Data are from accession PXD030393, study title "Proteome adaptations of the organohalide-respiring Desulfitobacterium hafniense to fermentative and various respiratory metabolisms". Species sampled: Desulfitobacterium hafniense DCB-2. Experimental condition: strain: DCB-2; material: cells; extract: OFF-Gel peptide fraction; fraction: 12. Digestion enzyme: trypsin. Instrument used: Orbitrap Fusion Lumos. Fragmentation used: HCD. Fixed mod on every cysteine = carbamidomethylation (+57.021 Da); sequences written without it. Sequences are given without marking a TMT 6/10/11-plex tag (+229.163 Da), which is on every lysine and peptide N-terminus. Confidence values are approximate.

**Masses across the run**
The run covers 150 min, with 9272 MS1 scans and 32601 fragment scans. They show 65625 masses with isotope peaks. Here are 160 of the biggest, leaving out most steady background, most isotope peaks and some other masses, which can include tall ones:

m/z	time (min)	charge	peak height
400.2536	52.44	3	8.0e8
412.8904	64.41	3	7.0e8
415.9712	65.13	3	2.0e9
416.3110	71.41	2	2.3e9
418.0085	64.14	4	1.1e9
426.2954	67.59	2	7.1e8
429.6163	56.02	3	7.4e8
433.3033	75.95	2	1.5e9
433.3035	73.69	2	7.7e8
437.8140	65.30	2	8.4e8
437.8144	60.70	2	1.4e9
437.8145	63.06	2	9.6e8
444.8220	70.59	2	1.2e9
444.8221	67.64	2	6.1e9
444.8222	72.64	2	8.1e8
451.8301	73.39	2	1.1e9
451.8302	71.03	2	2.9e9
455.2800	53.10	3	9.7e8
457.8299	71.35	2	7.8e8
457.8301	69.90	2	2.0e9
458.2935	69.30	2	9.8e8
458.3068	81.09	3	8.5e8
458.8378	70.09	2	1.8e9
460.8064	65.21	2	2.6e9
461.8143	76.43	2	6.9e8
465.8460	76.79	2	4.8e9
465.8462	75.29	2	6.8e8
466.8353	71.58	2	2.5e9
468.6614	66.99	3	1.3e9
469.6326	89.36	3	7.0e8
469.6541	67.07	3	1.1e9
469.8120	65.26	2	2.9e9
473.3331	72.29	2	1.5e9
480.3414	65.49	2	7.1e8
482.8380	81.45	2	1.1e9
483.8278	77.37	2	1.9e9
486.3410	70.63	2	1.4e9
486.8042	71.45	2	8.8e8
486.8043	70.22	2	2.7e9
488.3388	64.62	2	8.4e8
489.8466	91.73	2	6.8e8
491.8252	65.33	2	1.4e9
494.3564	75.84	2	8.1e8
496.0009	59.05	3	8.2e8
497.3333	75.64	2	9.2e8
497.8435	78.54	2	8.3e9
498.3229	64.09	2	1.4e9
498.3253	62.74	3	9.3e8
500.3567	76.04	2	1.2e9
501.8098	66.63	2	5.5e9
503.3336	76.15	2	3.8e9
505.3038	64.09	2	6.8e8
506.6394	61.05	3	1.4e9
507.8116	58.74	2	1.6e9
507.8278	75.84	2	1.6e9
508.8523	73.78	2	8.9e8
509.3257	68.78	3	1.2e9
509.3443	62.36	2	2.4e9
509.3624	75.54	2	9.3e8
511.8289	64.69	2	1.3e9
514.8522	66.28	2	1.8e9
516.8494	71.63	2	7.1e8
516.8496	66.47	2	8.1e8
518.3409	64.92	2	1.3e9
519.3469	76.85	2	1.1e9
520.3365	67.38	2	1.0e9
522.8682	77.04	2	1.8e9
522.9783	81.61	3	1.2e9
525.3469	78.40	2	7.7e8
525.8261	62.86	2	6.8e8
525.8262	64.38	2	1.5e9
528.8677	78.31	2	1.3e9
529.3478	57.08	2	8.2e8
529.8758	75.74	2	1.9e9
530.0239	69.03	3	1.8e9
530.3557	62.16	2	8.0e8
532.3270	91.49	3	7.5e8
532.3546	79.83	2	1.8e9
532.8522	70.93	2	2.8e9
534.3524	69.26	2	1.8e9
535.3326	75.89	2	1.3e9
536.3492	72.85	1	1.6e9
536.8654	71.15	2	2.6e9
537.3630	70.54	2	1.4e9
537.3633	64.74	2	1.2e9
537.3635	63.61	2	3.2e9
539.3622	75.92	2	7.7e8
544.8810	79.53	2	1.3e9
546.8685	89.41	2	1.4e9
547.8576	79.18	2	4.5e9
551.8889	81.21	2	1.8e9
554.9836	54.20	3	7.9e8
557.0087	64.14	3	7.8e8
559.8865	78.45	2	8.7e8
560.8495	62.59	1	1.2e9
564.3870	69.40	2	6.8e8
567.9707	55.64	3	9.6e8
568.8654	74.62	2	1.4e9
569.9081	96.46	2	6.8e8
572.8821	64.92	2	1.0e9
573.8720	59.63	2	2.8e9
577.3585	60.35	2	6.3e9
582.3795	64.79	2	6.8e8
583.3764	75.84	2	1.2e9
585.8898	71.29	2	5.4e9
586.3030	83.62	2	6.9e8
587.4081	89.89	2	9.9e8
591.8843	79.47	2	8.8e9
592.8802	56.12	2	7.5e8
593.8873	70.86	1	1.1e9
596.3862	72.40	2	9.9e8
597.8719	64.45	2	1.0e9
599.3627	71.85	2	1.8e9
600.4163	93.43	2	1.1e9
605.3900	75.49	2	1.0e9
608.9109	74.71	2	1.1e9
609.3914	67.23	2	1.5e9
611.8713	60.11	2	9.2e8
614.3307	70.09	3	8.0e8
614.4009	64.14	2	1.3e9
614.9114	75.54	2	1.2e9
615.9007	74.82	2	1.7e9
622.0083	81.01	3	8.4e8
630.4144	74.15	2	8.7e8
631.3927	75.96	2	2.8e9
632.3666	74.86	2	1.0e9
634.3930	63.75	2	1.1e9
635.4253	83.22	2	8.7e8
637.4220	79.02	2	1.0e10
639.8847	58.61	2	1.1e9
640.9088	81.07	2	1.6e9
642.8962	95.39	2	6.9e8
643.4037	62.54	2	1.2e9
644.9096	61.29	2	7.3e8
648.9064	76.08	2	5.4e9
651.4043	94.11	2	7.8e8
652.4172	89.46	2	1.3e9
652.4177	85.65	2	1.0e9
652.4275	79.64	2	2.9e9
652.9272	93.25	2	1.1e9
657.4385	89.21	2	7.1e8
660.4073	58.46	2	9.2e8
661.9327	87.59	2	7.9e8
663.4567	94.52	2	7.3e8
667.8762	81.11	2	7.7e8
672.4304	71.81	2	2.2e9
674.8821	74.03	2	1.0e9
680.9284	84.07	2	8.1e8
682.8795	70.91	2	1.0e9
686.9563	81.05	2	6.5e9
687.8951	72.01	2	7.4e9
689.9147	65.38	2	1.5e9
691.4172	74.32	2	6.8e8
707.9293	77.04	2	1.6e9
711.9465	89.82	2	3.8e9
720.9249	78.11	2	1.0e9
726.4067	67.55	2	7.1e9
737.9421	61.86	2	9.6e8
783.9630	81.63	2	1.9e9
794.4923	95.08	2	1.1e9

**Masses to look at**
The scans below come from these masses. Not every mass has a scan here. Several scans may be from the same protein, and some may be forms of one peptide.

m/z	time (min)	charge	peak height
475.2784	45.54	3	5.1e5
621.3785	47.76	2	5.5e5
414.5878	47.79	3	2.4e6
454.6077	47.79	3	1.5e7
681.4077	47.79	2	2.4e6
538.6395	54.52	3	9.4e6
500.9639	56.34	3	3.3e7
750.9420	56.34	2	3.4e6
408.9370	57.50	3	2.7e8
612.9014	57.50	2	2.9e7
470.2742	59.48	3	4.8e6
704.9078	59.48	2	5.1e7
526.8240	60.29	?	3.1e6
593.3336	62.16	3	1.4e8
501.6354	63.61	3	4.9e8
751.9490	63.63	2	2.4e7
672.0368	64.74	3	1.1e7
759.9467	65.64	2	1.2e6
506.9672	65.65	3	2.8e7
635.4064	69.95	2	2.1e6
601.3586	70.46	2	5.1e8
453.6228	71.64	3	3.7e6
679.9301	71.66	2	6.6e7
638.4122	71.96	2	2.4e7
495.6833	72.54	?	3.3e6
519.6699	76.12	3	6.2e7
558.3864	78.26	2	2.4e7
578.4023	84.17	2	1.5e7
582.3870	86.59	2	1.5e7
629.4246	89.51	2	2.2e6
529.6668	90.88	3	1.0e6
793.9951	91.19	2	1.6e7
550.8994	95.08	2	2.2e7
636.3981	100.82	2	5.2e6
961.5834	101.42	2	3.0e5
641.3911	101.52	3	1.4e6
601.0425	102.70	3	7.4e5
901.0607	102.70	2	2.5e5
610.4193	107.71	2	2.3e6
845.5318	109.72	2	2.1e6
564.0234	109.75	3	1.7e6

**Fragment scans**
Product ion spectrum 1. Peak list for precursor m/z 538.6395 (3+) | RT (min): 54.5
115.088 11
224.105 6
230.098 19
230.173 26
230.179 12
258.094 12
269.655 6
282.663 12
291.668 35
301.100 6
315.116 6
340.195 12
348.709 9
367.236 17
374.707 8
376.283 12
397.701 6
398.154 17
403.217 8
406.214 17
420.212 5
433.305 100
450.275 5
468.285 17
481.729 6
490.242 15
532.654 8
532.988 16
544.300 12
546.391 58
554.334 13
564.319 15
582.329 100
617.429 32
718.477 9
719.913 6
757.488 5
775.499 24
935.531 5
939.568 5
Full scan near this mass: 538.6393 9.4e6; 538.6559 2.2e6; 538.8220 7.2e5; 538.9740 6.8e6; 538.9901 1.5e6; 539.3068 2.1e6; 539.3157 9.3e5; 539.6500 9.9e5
Sequence: HTNPCGTALGK (0.99)
Matched peaks: y1 +K 376.28; y2 +G 433.31; y3 +L 546.39; y4 +A 617.43; y5 +T 718.48; y6 +G 775.50; y7 +C 935.53; b1 +H 367.24; b2 +T 468.29; b3 +N 582.33; b3++ 291.67; b4++ +P 340.20; b5++ +C 420.21; y6-H2O 757.49; b2-H2O 450.28; b3-H2O 564.32; b3-H2O++ 282.66; b7-H2O++ 490.24; a3 554.33; internal PC-CO 230.10; internal PC 258.09; internal PCG 315.12; whole tag 230.17

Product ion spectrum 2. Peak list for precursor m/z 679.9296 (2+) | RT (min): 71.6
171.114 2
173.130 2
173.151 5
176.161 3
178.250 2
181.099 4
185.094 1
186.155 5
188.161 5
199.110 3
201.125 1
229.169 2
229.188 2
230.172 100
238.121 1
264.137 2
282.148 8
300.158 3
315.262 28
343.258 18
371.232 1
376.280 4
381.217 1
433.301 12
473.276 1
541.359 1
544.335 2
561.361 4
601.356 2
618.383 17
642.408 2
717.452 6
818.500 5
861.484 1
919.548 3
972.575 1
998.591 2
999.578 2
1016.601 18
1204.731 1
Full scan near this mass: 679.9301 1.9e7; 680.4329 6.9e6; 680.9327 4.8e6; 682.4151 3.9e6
Sequence: IPTTVGQGK (0.99)
Matched peaks: y1 +K 376.28; y2 +G 433.30; y3 +Q 561.36; y4 +G 618.38; y5 +V 717.45; y6 +T 818.50; y7 +T 919.55; y8 +P 1016.60; b1 +I 343.26; b3 +PT 541.36; b4 +T 642.41; y3-NH3 544.34; y4-NH3 601.36; y8-H2O 998.59; y8-NH3 999.58; a1 315.26; internal PT-CO 171.11; internal TV-CO 173.13; internal PT-H2O 181.10; internal PT 199.11; internal TV 201.13; internal PTT-H2O 282.15; internal PTT 300.16; whole tag 230.17

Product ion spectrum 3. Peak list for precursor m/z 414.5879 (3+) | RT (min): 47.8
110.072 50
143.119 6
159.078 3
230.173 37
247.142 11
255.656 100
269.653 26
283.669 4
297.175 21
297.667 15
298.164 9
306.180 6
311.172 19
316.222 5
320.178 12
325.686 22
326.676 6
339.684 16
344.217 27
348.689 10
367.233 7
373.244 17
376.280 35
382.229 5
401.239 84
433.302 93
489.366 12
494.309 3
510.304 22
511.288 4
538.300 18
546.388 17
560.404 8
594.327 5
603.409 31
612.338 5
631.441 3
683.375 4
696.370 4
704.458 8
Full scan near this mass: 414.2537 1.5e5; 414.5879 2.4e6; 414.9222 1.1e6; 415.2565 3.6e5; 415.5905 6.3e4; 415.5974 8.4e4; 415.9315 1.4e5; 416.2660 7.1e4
Sequence: NGHTGIGK (0.99)
Matched peaks: y1 +K 376.28; y2 +G 433.30; y3 +I 546.39; y4 +G 603.41; y5 +T 704.46; b1 +N 344.22; b2 +G 401.24; b3 +H 538.30; b3++ 269.65; b4++ +T 320.18; b5 +G 696.37; b5++ 348.69; b4-H2O++ 311.17; b5-H2O++ 339.68; a1 316.22; a2 373.24; a3 510.30; internal TG 159.08; Imm-H 110.07; whole tag 230.17

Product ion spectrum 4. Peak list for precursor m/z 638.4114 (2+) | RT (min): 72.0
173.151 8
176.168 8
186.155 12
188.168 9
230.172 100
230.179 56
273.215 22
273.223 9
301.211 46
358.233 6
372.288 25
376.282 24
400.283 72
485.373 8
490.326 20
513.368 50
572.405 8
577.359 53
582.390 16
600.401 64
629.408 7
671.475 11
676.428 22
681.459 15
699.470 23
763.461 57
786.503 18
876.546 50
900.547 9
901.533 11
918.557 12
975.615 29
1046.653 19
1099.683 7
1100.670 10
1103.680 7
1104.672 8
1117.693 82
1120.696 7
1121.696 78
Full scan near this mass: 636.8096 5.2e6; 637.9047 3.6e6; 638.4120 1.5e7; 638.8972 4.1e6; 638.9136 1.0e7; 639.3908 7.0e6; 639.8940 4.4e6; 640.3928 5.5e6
Sequence: AVLSVSNK (0.99)
Matched peaks: y1 +K 376.28; y2 +N 490.33; y3 +S 577.36; y4 +V 676.43; y5 +S 763.46; y6 +L 876.55; y7 +V 975.62; b1 +A 301.21; b2 +V 400.28; b3 +L 513.37; b4 +S 600.40; b5 +V 699.47; b6 +S 786.50; b7 +N 900.55; b4-H2O 582.39; b5-H2O 681.46; a1 273.22; a2 372.29; a3 485.37; a4 572.41; a5 671.48; prec-H2O++ 629.41; whole tag 230.17

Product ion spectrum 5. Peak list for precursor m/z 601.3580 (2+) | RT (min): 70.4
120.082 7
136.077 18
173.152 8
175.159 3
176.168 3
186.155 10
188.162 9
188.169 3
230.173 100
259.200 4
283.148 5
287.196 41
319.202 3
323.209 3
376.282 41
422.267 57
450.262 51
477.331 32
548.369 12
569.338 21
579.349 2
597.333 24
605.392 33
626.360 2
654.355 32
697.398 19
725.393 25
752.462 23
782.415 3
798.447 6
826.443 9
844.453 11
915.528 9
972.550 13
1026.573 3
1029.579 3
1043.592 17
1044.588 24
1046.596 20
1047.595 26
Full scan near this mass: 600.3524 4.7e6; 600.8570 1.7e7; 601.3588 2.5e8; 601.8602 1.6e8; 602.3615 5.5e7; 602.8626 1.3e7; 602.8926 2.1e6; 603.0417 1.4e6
Sequence: GYFGATK (0.99)
Matched peaks: y1 +K 376.28; y2 +T 477.33; y3 +A 548.37; y4 +G 605.39; y5 +F 752.46; y6 +Y 915.53; b1 +G 287.20; b2 +Y 450.26; b3 +F 597.33; b4 +G 654.36; b5 +A 725.39; b6 +T 826.44; a1 259.20; a2 422.27; a3 569.34; a4 626.36; a5 697.40; a6 798.45; Imm-F 120.08; Imm-Y 136.08; whole tag 230.17

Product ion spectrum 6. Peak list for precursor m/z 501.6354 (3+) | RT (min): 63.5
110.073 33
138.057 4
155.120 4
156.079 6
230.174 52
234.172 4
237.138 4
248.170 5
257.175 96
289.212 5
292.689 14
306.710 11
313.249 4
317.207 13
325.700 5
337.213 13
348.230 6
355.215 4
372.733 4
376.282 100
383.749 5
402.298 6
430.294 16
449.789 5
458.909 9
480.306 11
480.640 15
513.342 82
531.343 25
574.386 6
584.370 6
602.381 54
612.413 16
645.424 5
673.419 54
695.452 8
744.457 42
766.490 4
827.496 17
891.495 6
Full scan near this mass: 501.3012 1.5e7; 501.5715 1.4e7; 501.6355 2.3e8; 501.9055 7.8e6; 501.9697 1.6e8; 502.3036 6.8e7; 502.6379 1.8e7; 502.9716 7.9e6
Sequence: SITAAAM(ox)VHK (0.99)
Matched peaks: y1 +K 376.28; y2 +H 513.34; y2++ 257.18; y3 +V 612.41; y3++ 306.71; b1 +S 317.21; b2 +I 430.29; b3 +T 531.34; b4 +A 602.38; b5 +A 673.42; b6 +A 744.46; b7 +M(ox) 891.50; y4-CH4SO 695.45; y5-CH4SO 766.49; b4-H2O 584.37; b7-CH4SO 827.50; a1 289.21; a2 402.30; a4 574.39; a5 645.42; prec-CH4SO+++ 480.31; internal VH 237.14; Imm-H 110.07; whole tag 230.17; prec-CH4SO+++ iso1 480.64

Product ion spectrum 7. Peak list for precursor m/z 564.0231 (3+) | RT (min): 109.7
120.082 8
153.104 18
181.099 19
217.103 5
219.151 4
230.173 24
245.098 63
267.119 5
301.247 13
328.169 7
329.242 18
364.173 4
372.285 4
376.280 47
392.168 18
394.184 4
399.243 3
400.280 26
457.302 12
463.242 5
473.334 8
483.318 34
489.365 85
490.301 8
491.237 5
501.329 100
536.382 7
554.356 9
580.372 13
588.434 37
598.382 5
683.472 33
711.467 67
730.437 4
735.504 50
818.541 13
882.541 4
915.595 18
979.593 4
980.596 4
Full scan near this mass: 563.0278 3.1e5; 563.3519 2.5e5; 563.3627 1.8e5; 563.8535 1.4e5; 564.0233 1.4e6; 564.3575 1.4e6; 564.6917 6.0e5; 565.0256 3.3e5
Sequence: VATPIPM(ox)FVLK (0.99)
Matched peaks: y1 +K 376.28; y2 +L 489.37; y3 +V 588.43; y4 +F 735.50; y5 +M(ox) 882.54; y6 +P 979.59; y6++ 490.30; b1 +V 329.24; b2 +A 400.28; b3 +T 501.33; b4 +P 598.38; b5 +I 711.47; y5-CH4SO 818.54; y6-CH4SO 915.60; b3-H2O 483.32; b4-H2O 580.37; a1 301.25; a2 372.29; a3 473.33; a5 683.47; internal PM(ox)-CO 217.10; internal PM(ox) 245.10; internal PM(ox)F 392.17; internal M(ox)FV 394.18; internal PM(ox)FV 491.24; Imm-F 120.08; whole tag 230.17; y6 iso1 980.60

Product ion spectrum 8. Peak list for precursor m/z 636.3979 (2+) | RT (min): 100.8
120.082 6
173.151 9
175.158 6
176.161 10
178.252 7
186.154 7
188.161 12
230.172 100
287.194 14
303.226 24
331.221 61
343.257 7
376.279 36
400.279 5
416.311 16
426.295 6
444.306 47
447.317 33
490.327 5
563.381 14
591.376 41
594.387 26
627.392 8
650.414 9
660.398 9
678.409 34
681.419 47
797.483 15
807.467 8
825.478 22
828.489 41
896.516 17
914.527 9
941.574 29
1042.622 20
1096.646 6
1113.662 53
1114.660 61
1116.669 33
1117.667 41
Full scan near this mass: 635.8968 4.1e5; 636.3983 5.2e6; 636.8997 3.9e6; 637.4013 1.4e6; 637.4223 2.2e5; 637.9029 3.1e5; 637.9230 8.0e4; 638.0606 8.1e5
Sequence: TLFSFAK (0.99)
Matched peaks: y1 +K 376.28; y2 +A 447.32; y3 +F 594.39; y4 +S 681.42; y5 +F 828.49; y6 +L 941.57; b1 +T 331.22; b2 +L 444.31; b3 +F 591.38; b4 +S 678.41; b5 +F 825.48; b6 +A 896.52; b2-H2O 426.30; b4-H2O 660.40; b5-H2O 807.47; a1 303.23; a2 416.31; a3 563.38; a4 650.41; a5 797.48; prec-H2O++ 627.39; Imm-F 120.08; whole tag 230.17

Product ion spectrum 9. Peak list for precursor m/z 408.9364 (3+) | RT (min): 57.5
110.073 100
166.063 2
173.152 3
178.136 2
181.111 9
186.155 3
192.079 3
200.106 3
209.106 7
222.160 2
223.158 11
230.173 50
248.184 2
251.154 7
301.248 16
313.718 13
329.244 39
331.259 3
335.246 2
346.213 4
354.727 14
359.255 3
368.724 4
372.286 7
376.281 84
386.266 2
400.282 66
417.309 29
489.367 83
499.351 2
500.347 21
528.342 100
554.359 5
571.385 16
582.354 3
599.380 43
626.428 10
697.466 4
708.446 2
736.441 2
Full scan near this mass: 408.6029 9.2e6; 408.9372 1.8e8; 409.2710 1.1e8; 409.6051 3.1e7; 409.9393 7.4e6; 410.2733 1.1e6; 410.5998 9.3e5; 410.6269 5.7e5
Sequence: VAQAHLK (0.99)
Matched peaks: y1 +K 376.28; y2 +L 489.37; y3 +H 626.43; y3++ 313.72; y4 +A 697.47; b1 +V 329.24; b2 +A 400.28; b3 +Q 528.34; b4 +A 599.38; b5 +H 736.44; b5++ 368.72; y1-NH3 359.26; b4-NH3 582.35; a1 301.25; a2 372.29; a3 500.35; a4 571.39; a5 708.45; internal AH-CO 181.11; internal AQ 200.11; internal AH 209.11; internal HL-CO 223.16; internal HL 251.15; Imm-H 110.07; whole tag 230.17

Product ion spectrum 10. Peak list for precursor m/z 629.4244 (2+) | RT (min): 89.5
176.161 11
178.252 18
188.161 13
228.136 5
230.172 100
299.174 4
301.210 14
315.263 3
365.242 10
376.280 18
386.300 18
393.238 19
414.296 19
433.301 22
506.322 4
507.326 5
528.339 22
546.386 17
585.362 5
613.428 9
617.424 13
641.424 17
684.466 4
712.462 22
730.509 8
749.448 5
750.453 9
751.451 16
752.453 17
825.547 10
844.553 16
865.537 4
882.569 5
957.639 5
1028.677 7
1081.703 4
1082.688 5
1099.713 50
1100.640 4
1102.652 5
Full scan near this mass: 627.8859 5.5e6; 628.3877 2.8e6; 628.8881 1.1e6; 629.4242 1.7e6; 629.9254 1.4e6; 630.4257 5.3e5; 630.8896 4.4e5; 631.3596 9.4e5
Sequence: AVQLAIGK (0.35) or AVQLIAGK (0.35)
The order of two neighbouring residues is in doubt.
Matched peaks (best match): y1 +K 376.28; y2 +G 433.30; y3 +I 546.39; y4 +A 617.42; y5 +L 730.51; y7 +VQ 957.64; b1 +A 301.21; b3 +VQ 528.34; b4 +L 641.42; b5 +A 712.46; b6 +I 825.55; b7 +G 882.57; b7-NH3 865.54; a4 613.43; a5 684.47; whole tag 230.17

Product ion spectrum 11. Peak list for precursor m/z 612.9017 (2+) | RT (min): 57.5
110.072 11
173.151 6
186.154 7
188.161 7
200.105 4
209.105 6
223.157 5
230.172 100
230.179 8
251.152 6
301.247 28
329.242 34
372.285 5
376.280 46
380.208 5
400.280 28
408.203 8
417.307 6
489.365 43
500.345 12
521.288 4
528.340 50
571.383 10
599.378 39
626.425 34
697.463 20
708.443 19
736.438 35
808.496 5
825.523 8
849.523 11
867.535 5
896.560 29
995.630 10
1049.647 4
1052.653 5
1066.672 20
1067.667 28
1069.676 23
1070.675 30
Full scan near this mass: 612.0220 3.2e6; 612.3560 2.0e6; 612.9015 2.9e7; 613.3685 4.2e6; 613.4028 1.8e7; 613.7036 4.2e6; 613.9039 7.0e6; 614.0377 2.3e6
Same neutral mass as scan 9, in a different charge state and at about the same time. The peaks in common include that scan's b2, b3, b4, b5, y1, y2, y3 and y4.
Sequence: VAQAHLK (0.99)
Matched peaks: y1 +K 376.28; y2 +L 489.37; y3 +H 626.43; y4 +A 697.46; y5 +Q 825.52; y6 +A 896.56; b1 +V 329.24; b2 +A 400.28; b3 +Q 528.34; b4 +A 599.38; b5 +H 736.44; b6 +L 849.52; y5-NH3 808.50; a1 301.25; a2 372.29; a3 500.35; a4 571.38; a5 708.44; internal AQ 200.11; internal AH 209.11; internal HL-CO 223.16; internal HL 251.15; internal AQAH 408.20; Imm-H 110.07; whole tag 230.17

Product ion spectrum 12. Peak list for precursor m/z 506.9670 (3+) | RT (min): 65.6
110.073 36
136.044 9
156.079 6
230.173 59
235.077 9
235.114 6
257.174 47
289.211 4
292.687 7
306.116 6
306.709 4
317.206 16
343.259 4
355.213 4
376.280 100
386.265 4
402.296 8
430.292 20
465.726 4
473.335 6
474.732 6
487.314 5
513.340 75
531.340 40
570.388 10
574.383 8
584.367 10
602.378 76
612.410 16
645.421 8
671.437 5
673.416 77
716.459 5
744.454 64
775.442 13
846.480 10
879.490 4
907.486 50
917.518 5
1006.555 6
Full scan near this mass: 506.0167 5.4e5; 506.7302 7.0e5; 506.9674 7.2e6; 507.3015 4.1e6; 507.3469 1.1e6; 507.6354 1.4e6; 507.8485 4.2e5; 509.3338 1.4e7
Against scan 6, the neutral mass is about 15.99 Da heavier. Recurring here: that scan's b4, b5, b6, y1, y2, y2++, y3 and y3++. Moved by the same mass: that scan's b7 to 907.49.
Sequence: SITAAAM(diox)VHK (0.90)
Matched peaks: y1 +K 376.28; y2 +H 513.34; y2++ 257.17; y3 +V 612.41; y3++ 306.71; y4 +M(diox) 775.44; y5 +A 846.48; y6 +A 917.52; b1 +S 317.21; b2 +I 430.29; b3 +T 531.34; b4 +A 602.38; b5 +A 673.42; b6 +A 744.45; b7 +M(diox) 907.49; b8 +V 1006.56; b4-H2O 584.37; a1 289.21; a2 402.30; a4 574.38; a5 645.42; a6 716.46; a7 879.49; internal AM(diox) 235.08; internal AAM(diox) 306.12; Imm-H 110.07; whole tag 230.17

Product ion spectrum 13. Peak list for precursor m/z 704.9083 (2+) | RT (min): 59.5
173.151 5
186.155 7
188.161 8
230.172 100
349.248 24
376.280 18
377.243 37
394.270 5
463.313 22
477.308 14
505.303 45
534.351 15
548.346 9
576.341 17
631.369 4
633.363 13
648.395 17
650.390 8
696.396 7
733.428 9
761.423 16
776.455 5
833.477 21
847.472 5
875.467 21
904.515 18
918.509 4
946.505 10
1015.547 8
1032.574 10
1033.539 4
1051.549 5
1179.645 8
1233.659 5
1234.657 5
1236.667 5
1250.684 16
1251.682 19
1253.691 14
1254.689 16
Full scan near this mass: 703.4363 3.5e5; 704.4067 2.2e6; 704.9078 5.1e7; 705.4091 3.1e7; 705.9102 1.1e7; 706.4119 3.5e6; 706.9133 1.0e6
Sequence: FQAGQNASK (0.99)
Matched peaks: y1 +K 376.28; y2 +S 463.31; y3 +A 534.35; y4 +N 648.40; y5 +Q 776.46; y6 +G 833.48; y7 +A 904.52; y8 +Q 1032.57; b1 +F 377.24; b2 +Q 505.30; b3 +A 576.34; b4 +G 633.36; b5 +Q 761.42; b6 +N 875.47; b7 +A 946.51; b8 +S 1033.54; y4-NH3 631.37; y8-NH3 1015.55; a1 349.25; a2 477.31; a3 548.35; a5 733.43; a6 847.47; a7 918.51; prec-NH3++ 696.40; whole tag 230.17

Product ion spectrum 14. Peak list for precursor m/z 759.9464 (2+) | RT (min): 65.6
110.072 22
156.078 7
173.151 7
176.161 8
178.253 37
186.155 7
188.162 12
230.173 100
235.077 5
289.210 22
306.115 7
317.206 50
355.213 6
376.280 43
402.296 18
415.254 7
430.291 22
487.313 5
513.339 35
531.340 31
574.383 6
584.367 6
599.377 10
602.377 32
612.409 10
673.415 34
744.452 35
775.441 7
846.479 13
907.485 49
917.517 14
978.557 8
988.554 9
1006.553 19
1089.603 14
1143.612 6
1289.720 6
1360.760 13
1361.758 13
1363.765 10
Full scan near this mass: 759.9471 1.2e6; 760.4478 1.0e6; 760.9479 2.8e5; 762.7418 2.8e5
The same neutral mass as scan 12, at another charge and at about the same time. The peaks in common include scan 12's b7, b8, y1, y2, y3, y4, y5 and y6.
Sequence: SITAAAM(diox)VHK (0.90)
Matched peaks: y1 +K 376.28; y2 +H 513.34; y3 +V 612.41; y4 +M(diox) 775.44; y5 +A 846.48; y6 +A 917.52; y7 +A 988.55; y8 +T 1089.60; b1 +S 317.21; b2 +I 430.29; b3 +T 531.34; b4 +A 602.38; b5 +A 673.42; b6 +A 744.45; b7 +M(diox) 907.49; b8 +V 1006.55; b9 +H 1143.61; b4-H2O 584.37; a1 289.21; a2 402.30; a4 574.38; a8 978.56; internal AM(diox) 235.08; internal AAM(diox) 306.12; Imm-H 110.07; whole tag 230.17

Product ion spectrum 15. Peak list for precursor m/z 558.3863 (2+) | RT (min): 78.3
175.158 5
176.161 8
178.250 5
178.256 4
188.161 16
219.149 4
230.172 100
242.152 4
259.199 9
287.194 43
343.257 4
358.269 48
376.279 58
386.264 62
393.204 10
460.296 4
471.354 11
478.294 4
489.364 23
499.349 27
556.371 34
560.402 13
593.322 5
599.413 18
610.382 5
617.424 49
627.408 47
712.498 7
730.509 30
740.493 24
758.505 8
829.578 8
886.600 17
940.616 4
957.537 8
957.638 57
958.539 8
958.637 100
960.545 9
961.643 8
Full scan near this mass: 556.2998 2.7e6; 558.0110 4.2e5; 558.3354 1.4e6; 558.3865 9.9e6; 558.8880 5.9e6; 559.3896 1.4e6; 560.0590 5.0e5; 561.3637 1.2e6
Sequence: unassigned

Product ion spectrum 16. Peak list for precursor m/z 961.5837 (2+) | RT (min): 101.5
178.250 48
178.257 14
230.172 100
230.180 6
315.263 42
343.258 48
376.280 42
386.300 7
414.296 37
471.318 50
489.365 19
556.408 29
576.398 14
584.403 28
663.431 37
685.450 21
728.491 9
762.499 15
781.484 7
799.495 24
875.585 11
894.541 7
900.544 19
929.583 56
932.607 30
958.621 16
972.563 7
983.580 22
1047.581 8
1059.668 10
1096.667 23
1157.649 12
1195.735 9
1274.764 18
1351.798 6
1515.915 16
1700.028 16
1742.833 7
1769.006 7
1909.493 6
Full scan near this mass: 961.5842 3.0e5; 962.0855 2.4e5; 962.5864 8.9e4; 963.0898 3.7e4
Sequence: IAGITNTM(ox)LVSSLK (0.99)
Matched peaks: y1 +K 376.28; y2 +L 489.37; y3 +S 576.40; y4 +S 663.43; y5 +V 762.50; y6 +L 875.59; b1 +I 343.26; b2 +A 414.30; b3 +G 471.32; b4 +I 584.40; b5 +T 685.45; b6 +N 799.50; b7 +T 900.54; b8 +M(ox) 1047.58; y7-CH4SO 958.62; y8-CH4SO 1059.67; y10-CH4SO 1274.76; y13-CH4SO 1515.92; b6-H2O 781.48; b8-CH4SO 983.58; b9-CH4SO 1096.67; b10-CH4SO 1195.74; a1 315.26; a2 386.30; a4 556.41; prec-CH4SO++ 929.58; whole tag 230.17

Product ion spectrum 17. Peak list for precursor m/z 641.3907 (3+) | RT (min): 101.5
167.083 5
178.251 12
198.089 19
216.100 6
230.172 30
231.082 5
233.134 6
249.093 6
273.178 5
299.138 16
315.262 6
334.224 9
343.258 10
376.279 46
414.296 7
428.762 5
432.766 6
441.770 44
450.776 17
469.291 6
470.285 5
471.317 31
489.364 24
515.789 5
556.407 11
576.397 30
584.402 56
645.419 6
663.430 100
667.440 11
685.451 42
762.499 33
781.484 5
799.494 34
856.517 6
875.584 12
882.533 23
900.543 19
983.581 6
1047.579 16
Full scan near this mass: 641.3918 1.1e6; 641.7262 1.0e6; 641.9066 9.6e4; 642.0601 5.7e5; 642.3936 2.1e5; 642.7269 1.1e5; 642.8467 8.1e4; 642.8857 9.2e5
The same neutral mass as scan 16, in a different charge state and at about the same time. Shared peaks include scan 16's b7, b8, y1, y2, y3, y4, y5 and y6.
Sequence: IAGITNTM(ox)LVSSLK (0.99)
Matched peaks: y1 +K 376.28; y2 +L 489.36; y3 +S 576.40; y4 +S 663.43; y5 +V 762.50; y6 +L 875.58; b1 +I 343.26; b2 +A 414.30; b3 +G 471.32; b4 +I 584.40; b5 +T 685.45; b6 +N 799.49; b7 +T 900.54; b8 +M(ox) 1047.58; y4-H2O 645.42; b5-H2O 667.44; b6-H2O 781.48; b7-H2O 882.53; b8-CH4SO 983.58; a1 315.26; a4 556.41; internal TN-H2O 198.09; internal TN 216.10; internal TM(ox)-H2O 231.08; internal TM(ox) 249.09; whole tag 230.17

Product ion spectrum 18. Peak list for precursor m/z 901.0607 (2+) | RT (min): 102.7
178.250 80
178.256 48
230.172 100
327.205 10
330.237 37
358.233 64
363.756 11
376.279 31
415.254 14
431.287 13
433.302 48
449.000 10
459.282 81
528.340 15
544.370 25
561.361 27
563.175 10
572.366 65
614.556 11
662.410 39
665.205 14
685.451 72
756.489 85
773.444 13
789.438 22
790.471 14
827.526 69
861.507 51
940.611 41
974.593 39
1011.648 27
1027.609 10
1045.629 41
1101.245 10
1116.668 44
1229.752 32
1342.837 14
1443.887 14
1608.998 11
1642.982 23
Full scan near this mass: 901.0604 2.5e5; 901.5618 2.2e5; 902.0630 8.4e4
Sequence: QTILAALAQTQGK (0.99)
Matched peaks: y1 +K 376.28; y2 +G 433.30; y3 +Q 561.36; y4 +T 662.41; y5 +Q 790.47; y6 +A 861.51; y7 +L 974.59; y8 +A 1045.63; y9 +A 1116.67; y10 +L 1229.75; y11 +I 1342.84; y12 +T 1443.89; b1 +Q 358.23; b2 +T 459.28; b3 +I 572.37; b4 +L 685.45; b5 +A 756.49; b6 +A 827.53; b7 +L 940.61; b8 +A 1011.65; y5-NH3 773.44; a1 330.24; a2 431.29; a3 544.37; internal AALA 327.21; whole tag 230.17

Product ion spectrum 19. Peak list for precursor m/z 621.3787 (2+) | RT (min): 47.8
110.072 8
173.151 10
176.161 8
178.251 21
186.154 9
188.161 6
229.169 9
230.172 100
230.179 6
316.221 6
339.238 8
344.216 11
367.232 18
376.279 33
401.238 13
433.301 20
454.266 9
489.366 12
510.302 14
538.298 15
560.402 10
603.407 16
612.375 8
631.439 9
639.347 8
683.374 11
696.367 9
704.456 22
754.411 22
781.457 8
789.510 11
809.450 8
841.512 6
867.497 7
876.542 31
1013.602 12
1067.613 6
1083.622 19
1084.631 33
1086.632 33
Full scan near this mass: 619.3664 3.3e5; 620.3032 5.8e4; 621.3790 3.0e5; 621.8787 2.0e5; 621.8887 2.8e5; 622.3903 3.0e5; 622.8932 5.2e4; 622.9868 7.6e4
The same neutral mass as scan 3, in a different charge state and at about the same time. The peaks in common include scan 3's b1, b2, b3, b5, y1, y2, y4 and y5.
Sequence: NGHTGIGK (0.99)
Matched peaks: y1 +K 376.28; y2 +G 433.30; y4 +GI 603.41; y5 +T 704.46; y6 +H 841.51; b1 +N 344.22; b2 +G 401.24; b3 +H 538.30; b4 +T 639.35; b5 +G 696.37; b6 +I 809.45; a1 316.22; a3 510.30; a6 781.46; prec-H2O++ 612.38; Imm-H 110.07; whole tag 230.17
Further peaks fit a co-eluting peptide: HSGTAAIK/2 at m/z 621.89, with b2 454.27; y2 489.37; y3 560.40; y4 631.44; b5 683.37; b6 754.41; y6 789.51; b7 867.50; y7 876.54

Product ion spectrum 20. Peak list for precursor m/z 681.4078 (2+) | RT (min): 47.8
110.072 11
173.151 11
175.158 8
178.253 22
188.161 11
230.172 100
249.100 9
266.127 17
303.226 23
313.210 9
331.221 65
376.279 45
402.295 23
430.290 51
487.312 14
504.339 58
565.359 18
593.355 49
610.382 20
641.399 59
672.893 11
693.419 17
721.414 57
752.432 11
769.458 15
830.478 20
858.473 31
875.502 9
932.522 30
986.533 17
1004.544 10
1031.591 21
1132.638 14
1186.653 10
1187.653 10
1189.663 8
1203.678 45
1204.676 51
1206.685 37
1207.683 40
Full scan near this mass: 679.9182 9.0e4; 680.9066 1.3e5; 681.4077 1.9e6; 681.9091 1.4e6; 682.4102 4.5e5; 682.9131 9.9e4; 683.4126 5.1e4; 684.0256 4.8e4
Sequence: TVYQHQK (0.99)
Matched peaks: y1 +K 376.28; y2 +Q 504.34; y3 +H 641.40; y4 +Q 769.46; y5 +Y 932.52; y6 +V 1031.59; b1 +T 331.22; b2 +V 430.29; b3 +Y 593.36; b4 +Q 721.41; b5 +H 858.47; b6 +Q 986.53; y2-NH3 487.31; y4-NH3 752.43; a1 303.23; a2 402.30; a3 565.36; a4 693.42; a5 830.48; prec-NH3++ 672.89; internal QH 266.13; Imm-H 110.07; whole tag 230.17

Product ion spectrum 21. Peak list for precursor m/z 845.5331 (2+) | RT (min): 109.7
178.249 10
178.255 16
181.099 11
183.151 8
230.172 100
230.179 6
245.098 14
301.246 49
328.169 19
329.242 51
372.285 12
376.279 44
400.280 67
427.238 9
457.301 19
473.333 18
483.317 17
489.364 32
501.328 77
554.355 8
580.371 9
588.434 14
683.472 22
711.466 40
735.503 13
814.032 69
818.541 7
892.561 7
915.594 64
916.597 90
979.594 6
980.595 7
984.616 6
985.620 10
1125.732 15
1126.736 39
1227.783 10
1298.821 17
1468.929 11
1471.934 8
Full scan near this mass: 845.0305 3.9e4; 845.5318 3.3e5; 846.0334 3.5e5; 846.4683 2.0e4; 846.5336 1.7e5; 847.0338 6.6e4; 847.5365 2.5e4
Same neutral mass as scan 7, at another charge and at about the same time. Recurring here: that scan's b2, b3, b5, y1, y2, y3, y4 and y6.
Sequence: VATPIPM(ox)FVLK (0.99)
Matched peaks: y1 +K 376.28; y2 +L 489.36; y3 +V 588.43; y4 +F 735.50; y6 +PM(ox) 979.59; b1 +V 329.24; b2 +A 400.28; b3 +T 501.33; b5 +PI 711.47; y5-CH4SO 818.54; y6-CH4SO 915.59; y8-CH4SO 1125.73; b3-H2O 483.32; b4-H2O 580.37; a1 301.25; a2 372.29; a3 473.33; a5 683.47; internal PM(ox) 245.10; whole tag 230.17; y6 iso1 980.60

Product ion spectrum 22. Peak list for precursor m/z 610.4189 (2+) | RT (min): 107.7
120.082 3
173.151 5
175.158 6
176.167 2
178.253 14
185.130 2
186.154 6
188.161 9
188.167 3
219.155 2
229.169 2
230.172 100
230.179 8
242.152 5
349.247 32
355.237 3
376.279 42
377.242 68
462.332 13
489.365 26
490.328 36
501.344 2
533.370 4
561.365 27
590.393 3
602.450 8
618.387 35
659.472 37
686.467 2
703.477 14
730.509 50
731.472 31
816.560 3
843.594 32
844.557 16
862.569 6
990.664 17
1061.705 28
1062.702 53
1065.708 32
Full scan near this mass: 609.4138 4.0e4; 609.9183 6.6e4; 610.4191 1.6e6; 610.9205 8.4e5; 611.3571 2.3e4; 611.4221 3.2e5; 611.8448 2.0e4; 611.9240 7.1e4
Sequence: FIAGLLK (0.99)
Matched peaks: y1 +K 376.28; y2 +L 489.37; y3 +L 602.45; y4 +G 659.47; y5 +A 730.51; y6 +I 843.59; b1 +F 377.24; b2 +I 490.33; b3 +A 561.37; b4 +G 618.39; b5 +L 731.47; b6 +L 844.56; a1 349.25; a2 462.33; a3 533.37; a4 590.39; a5 703.48; a6 816.56; internal IA 185.13; internal IAG 242.15; internal IAGL 355.24; Imm-F 120.08; whole tag 230.17

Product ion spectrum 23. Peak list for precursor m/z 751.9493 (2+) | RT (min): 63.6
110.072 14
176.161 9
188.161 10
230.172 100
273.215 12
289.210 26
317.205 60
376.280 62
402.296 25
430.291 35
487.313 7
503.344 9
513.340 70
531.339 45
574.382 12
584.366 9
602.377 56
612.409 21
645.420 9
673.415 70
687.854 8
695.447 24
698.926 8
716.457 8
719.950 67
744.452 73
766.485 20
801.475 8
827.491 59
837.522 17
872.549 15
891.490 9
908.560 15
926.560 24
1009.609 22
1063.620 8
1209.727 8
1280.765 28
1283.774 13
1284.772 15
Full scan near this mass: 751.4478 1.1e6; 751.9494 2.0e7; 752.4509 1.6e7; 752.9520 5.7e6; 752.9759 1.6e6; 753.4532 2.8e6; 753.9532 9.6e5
The same neutral mass as scan 6, at another charge and at about the same time. The peaks in common include that scan's b3, b4, b5, b6, b7, y1, y2 and y3.
Sequence: SITAAAM(ox)VHK (0.99)
Matched peaks: y1 +K 376.28; y2 +H 513.34; y3 +V 612.41; b1 +S 317.21; b2 +I 430.29; b3 +T 531.34; b4 +A 602.38; b5 +A 673.42; b6 +A 744.45; b7 +M(ox) 891.49; y4-CH4SO 695.45; y5-CH4SO 766.49; y6-CH4SO 837.52; y7-CH4SO 908.56; y8-CH4SO 1009.61; b4-H2O 584.37; b7-CH4SO 827.49; b8-CH4SO 926.56; b9-CH4SO 1063.62; a1 289.21; a2 402.30; a3 503.34; a4 574.38; a5 645.42; a6 716.46; prec-CH4SO++ 719.95; Imm-H 110.07; whole tag 230.17

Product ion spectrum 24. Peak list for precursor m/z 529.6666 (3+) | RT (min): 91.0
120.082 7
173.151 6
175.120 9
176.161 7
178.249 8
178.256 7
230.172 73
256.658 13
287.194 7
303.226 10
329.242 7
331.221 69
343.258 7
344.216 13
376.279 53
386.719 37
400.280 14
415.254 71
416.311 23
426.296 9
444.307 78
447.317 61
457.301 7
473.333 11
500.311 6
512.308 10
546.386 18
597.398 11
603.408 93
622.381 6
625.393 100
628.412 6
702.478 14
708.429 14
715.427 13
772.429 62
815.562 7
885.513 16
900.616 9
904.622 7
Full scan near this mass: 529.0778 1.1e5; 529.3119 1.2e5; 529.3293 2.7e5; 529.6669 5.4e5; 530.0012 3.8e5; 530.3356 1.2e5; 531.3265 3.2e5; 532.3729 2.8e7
Sequence: NAPIM(ox)LVGVAK (0.99)
Matched peaks: y1 +K 376.28; y2 +A 447.32; y3 +V 546.39; y4 +G 603.41; y5 +V 702.48; y6 +L 815.56; b1 +N 344.22; b2 +A 415.25; b3 +P 512.31; b4 +I 625.39; b5 +M(ox) 772.43; b6 +L 885.51; b5-CH4SO 708.43; a4 597.40; whole tag 230.17

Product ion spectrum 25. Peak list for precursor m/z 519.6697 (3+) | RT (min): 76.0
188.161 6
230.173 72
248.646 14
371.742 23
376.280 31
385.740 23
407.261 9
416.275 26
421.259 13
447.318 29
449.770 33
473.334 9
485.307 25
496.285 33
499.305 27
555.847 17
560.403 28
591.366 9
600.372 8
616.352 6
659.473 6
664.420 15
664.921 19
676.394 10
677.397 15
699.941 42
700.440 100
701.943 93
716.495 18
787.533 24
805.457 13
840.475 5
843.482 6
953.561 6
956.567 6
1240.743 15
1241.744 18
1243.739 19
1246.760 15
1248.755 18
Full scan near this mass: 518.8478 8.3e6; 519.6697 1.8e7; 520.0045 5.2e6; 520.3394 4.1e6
Sequence: unknown

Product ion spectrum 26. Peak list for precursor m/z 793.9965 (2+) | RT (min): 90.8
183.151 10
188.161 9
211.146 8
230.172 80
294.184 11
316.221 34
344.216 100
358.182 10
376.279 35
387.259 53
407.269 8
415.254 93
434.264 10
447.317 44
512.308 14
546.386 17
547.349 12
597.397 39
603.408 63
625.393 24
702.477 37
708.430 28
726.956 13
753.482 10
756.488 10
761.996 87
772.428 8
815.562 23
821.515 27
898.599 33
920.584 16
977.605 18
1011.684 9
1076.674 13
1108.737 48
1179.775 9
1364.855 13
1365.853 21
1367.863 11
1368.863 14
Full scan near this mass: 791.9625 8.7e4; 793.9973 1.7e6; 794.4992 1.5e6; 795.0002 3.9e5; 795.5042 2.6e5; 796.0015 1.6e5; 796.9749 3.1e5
The same neutral mass as scan 24, in a different charge state and at about the same time. Shared peaks include that scan's b4, b5, y1, y2, y3, y4, y5 and y6.
Sequence: NAPIM(ox)LVGVAK (0.99)
Matched peaks: y1 +K 376.28; y2 +A 447.32; y3 +V 546.39; y4 +G 603.41; y5 +V 702.48; y6 +L 815.56; b1 +N 344.22; b2 +A 415.25; b3 +P 512.31; b4 +I 625.39; b5 +M(ox) 772.43; y7-CH4SO 898.60; y8-CH4SO 1011.68; y9-CH4SO 1108.74; y10-CH4SO 1179.78; b5-CH4SO 708.43; b6-CH4SO 821.52; b7-CH4SO 920.58; b8-CH4SO 977.61; b9-CH4SO 1076.67; a1 316.22; a2 387.26; a4 597.40; prec-CH4SO++ 762.00; internal PI-CO 183.15; internal PI 211.15; internal PIM(ox) 358.18; whole tag 230.17

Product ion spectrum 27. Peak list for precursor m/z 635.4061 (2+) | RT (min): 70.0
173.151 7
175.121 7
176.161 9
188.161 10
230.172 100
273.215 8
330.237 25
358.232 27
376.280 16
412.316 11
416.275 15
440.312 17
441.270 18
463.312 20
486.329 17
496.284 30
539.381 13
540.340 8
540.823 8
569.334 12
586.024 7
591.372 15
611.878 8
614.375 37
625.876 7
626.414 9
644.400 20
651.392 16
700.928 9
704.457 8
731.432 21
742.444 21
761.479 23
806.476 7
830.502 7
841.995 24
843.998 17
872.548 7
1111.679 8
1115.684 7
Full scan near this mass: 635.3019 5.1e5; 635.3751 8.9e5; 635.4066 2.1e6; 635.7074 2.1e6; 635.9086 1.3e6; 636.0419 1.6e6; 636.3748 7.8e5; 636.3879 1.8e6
Sequence: PLVSPNGK (0.98)
Matched peaks: y1 +K 376.28; y4 +PNG 644.40; y5 +S 731.43; y6 +V 830.50; b2 +PL 440.31; b3 +V 539.38; b4 +S 626.41; y2-NH3 416.28; a2 412.32; whole tag 230.17

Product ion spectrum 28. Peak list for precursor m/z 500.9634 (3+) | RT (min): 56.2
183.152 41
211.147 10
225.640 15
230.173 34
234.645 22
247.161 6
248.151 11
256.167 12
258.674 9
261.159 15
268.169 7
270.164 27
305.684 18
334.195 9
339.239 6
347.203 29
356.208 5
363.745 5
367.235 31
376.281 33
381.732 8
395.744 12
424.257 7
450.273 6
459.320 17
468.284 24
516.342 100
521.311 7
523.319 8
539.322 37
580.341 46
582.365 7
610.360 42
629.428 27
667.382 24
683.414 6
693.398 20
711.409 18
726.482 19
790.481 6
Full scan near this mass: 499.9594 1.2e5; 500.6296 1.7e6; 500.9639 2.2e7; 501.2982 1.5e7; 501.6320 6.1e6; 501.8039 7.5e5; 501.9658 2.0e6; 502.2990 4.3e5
Sequence: HTAATPLGM(ox)K (0.99)
Matched peaks: y1 +K 376.28; y2 +M(ox) 523.32; y3 +G 580.34; y5 +PL 790.48; y5++ 395.74; b1 +H 367.24; b2 +T 468.28; b2++ 234.65; b3 +A 539.32; b3++ 270.16; b4 +A 610.36; b4++ 305.68; b5 +T 711.41; b5++ 356.21; y2-CH4SO 459.32; y3-CH4SO 516.34; y4-CH4SO 629.43; y5-CH4SO 726.48; y5-CH4SO++ 363.75; b2-H2O 450.27; b2-H2O++ 225.64; b3-H2O 521.31; b3-H2O++ 261.16; b5-H2O 693.40; b5-H2O++ 347.20; a1 339.24; a4 582.37; a5 683.41; internal PL-CO 183.15; internal PL 211.15; internal PLG 268.17; whole tag 230.17

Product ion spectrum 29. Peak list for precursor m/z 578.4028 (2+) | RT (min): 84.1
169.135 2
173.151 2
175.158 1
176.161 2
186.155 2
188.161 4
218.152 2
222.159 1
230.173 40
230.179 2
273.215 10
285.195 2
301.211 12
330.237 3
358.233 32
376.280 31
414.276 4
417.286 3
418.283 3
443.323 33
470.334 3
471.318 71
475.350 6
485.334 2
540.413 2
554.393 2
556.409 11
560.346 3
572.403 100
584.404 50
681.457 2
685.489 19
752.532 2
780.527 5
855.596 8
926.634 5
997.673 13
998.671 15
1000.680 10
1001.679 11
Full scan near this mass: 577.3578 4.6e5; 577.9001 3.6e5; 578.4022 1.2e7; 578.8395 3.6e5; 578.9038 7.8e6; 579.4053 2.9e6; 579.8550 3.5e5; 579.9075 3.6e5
Sequence: AGIIPVK (0.99)
Matched peaks: y1 +K 376.28; y2 +V 475.35; y3 +P 572.40; y4 +I 685.49; y6 +GI 855.60; b1 +A 301.21; b2 +G 358.23; b3 +I 471.32; b4 +I 584.40; b5 +P 681.46; b6 +V 780.53; y3-H2O 554.39; a1 273.22; a2 330.24; a3 443.32; a4 556.41; a6 752.53; whole tag 230.17

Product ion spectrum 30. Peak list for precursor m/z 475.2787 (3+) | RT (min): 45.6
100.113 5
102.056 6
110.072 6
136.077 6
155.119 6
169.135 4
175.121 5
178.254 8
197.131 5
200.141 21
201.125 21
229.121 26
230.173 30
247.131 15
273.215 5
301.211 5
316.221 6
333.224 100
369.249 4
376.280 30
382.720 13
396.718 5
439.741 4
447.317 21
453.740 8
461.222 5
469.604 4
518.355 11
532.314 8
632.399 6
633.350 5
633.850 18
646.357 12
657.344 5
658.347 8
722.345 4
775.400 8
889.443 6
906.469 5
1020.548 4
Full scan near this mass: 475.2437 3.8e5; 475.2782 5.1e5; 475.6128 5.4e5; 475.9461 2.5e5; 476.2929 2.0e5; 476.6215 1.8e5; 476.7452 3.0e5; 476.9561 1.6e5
Sequence: RYNENAAK (0.99)
Matched peaks: y1 +K 376.28; y2 +A 447.32; y3 +A 518.36; y4 +N 632.40; b4++ 396.72; b5 +N 906.47; b5++ 453.74; y7-H2O 1020.55; b2-NH3 532.31; b3-NH3 646.36; b4-NH3 775.40; b5-NH3 889.44; prec-NH3+++ 469.60; Imm-E 102.06; Imm-Y 136.08; whole tag 230.17

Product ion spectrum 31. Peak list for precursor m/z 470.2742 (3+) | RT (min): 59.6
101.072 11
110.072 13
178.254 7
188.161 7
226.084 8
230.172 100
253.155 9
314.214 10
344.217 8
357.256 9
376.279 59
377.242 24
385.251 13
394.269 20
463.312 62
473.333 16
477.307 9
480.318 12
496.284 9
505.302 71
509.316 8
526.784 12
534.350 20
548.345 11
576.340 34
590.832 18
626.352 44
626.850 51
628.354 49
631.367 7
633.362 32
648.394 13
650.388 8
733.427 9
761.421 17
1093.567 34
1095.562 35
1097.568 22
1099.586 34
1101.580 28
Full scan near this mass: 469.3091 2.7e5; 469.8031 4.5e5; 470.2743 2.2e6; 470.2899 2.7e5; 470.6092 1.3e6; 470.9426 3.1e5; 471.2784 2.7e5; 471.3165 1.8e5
The same neutral mass as scan 13, in a different charge state and at about the same time. The peaks in common include that scan's b2, b3, b4, b5, y1, y2, y3 and y4.
Sequence: FQAGQNASK (0.99)
Matched peaks: y1 +K 376.28; y2 +S 463.31; y3 +A 534.35; y4 +N 648.39; b1 +F 377.24; b2 +Q 505.30; b3 +A 576.34; b4 +G 633.36; b5 +Q 761.42; y4-NH3 631.37; a2 477.31; a3 548.35; a5 733.43; Imm-Q 101.07; whole tag 230.17

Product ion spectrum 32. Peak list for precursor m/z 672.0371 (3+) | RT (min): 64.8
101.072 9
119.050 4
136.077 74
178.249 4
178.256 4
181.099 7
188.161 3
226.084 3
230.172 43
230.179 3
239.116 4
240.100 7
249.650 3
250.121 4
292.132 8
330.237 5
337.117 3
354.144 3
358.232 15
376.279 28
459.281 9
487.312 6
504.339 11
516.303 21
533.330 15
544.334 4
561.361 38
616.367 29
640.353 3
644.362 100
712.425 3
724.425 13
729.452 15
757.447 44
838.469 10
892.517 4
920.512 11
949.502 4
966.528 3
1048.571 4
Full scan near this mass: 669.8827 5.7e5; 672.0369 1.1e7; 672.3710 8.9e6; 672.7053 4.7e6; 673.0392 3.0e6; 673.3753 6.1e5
Sequence: QTGQIYQQNYGQK (0.99)
Matched peaks: y1 +K 376.28; y2 +Q 504.34; y3 +G 561.36; y4 +Y 724.43; y5 +N 838.47; y6 +Q 966.53; b1 +Q 358.23; b2 +T 459.28; b3 +G 516.30; b4 +Q 644.36; b5 +I 757.45; b6 +Y 920.51; b7 +Q 1048.57; y2-NH3 487.31; y3-NH3 544.33; y6-NH3 949.50; a1 330.24; a4 616.37; a5 729.45; a6 892.52; internal YQ 292.13; Imm-Q 101.07; Imm-Y 136.08; whole tag 230.17

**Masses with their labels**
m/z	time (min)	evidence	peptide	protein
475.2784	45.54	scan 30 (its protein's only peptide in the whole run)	RYNENAAK	Fumarate reductase/succinate dehydrogenase flavoprotein domain protein (B8FZT9) (rests on one peptide)
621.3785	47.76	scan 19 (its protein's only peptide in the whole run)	NGHTGIGK	Endoribonuclease YoeB (B8FVC3) (rests on one peptide)
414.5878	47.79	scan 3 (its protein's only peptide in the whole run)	NGHTGIGK	Endoribonuclease YoeB (B8FVC3) (rests on one peptide)
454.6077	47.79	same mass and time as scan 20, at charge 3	TVYQHQK	CSN1S2 of Bos taurus, a contaminant
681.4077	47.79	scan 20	TVYQHQK	CSN1S2 of Bos taurus, a contaminant
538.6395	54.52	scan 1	HTNPCGTALGK	purH
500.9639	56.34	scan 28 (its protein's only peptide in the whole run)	HTAATPLGM(ox)K	Thioesterase superfamily protein (B8G028) (rests on one peptide)
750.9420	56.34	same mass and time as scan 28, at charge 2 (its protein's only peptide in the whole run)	HTAATPLGM(ox)K	Thioesterase superfamily protein (B8G028) (rests on one peptide)
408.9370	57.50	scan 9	VAQAHLK	Rhodanese domain protein (B8FP40)
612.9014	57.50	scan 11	VAQAHLK	Rhodanese domain protein (B8FP40)
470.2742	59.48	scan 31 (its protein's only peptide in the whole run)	FQAGQNASK	DUF881 domain-containing protein (B8FZD2) (rests on one peptide)
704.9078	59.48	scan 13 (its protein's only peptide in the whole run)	FQAGQNASK	DUF881 domain-containing protein (B8FZD2) (rests on one peptide)
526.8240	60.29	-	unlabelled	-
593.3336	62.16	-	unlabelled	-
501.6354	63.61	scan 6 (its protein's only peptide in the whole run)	SITAAAM(ox)VHK	CO dehydrogenase/acetyl-CoA synthase delta subunit, TIM barrel (B8FX98) (rests on one peptide)
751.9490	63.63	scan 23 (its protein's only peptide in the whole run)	SITAAAM(ox)VHK	CO dehydrogenase/acetyl-CoA synthase delta subunit, TIM barrel (B8FX98) (rests on one peptide)
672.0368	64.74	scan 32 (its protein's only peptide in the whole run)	QTGQIYQQNYGQK	Radical SAM domain protein (B8FYM5) (rests on one peptide)
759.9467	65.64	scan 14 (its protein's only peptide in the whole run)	SITAAAM(diox)VHK	CO dehydrogenase/acetyl-CoA synthase delta subunit, TIM barrel (B8FX98) (rests on one peptide)
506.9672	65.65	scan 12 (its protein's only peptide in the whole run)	SITAAAM(diox)VHK	CO dehydrogenase/acetyl-CoA synthase delta subunit, TIM barrel (B8FX98) (rests on one peptide)
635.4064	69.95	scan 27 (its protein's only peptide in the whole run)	PLVSPNGK	Metal dependent phosphohydrolase (B8G2K4) (rests on one peptide)
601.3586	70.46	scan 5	GYFGATK	Rhodanese domain protein (B8FP40)
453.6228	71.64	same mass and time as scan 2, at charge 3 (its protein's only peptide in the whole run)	IPTTVGQGK	Nitrate reductase gamma subunit (B8G0Q5) (rests on one peptide)
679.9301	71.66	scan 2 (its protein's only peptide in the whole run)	IPTTVGQGK	Nitrate reductase gamma subunit (B8G0Q5) (rests on one peptide)
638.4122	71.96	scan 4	AVLSVSNK	purH
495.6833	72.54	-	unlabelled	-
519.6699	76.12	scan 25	unlabelled	-
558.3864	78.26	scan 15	unlabelled	-
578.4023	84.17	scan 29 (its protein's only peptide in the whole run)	AGIIPVK	Dhaf_1245 (rests on one peptide)
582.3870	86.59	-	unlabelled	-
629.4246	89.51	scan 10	AVQLAIGK (only a guess)	-
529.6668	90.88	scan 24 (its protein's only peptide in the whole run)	NAPIM(ox)LVGVAK	Prokaryotic membrane lipoprotein lipid attachment site profile (B8FR19) (rests on one peptide)
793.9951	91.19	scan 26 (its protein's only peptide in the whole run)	NAPIM(ox)LVGVAK	Prokaryotic membrane lipoprotein lipid attachment site profile (B8FR19) (rests on one peptide)
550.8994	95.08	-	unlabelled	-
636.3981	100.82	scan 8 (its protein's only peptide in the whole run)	TLFSFAK	GCN5-related N-acetyltransferase (B8G0N9) (rests on one peptide)
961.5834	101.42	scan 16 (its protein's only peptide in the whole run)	IAGITNTM(ox)LVSSLK	Transcriptional regulator, HxlR family (B8FXX8) (rests on one peptide)
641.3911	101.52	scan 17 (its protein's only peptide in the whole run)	IAGITNTM(ox)LVSSLK	Transcriptional regulator, HxlR family (B8FXX8) (rests on one peptide)
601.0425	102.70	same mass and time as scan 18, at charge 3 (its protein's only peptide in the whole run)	QTILAALAQTQGK	GAF modulated sigma54 specific transcriptional regulator, Fis family (B8FUT6) (rests on one peptide)
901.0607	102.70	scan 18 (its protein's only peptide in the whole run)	QTILAALAQTQGK	GAF modulated sigma54 specific transcriptional regulator, Fis family (B8FUT6) (rests on one peptide)
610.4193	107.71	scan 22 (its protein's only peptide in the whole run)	FIAGLLK	Hydrogenase, Fe-only (B8FRF9) (rests on one peptide)
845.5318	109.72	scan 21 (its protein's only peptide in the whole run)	VATPIPM(ox)FVLK	Type IV pilus assembly PilZ (B8FTP8) (rests on one peptide)
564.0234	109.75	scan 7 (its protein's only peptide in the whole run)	VATPIPM(ox)FVLK	Type IV pilus assembly PilZ (B8FTP8) (rests on one peptide)

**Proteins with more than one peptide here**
- Scans 1 and 4: 2 peptides of Bifunctional purine biosynthesis protein PurH (purH, B8FP05). These scans cover residues 5-12 and 280-290 of its 518 residues.
- Scans 5, 9 and 11: 2 peptides of Rhodanese domain protein (Dhaf_1513, B8FP40). These scans cover residues 174-180 and 267-273 of its 298 residues.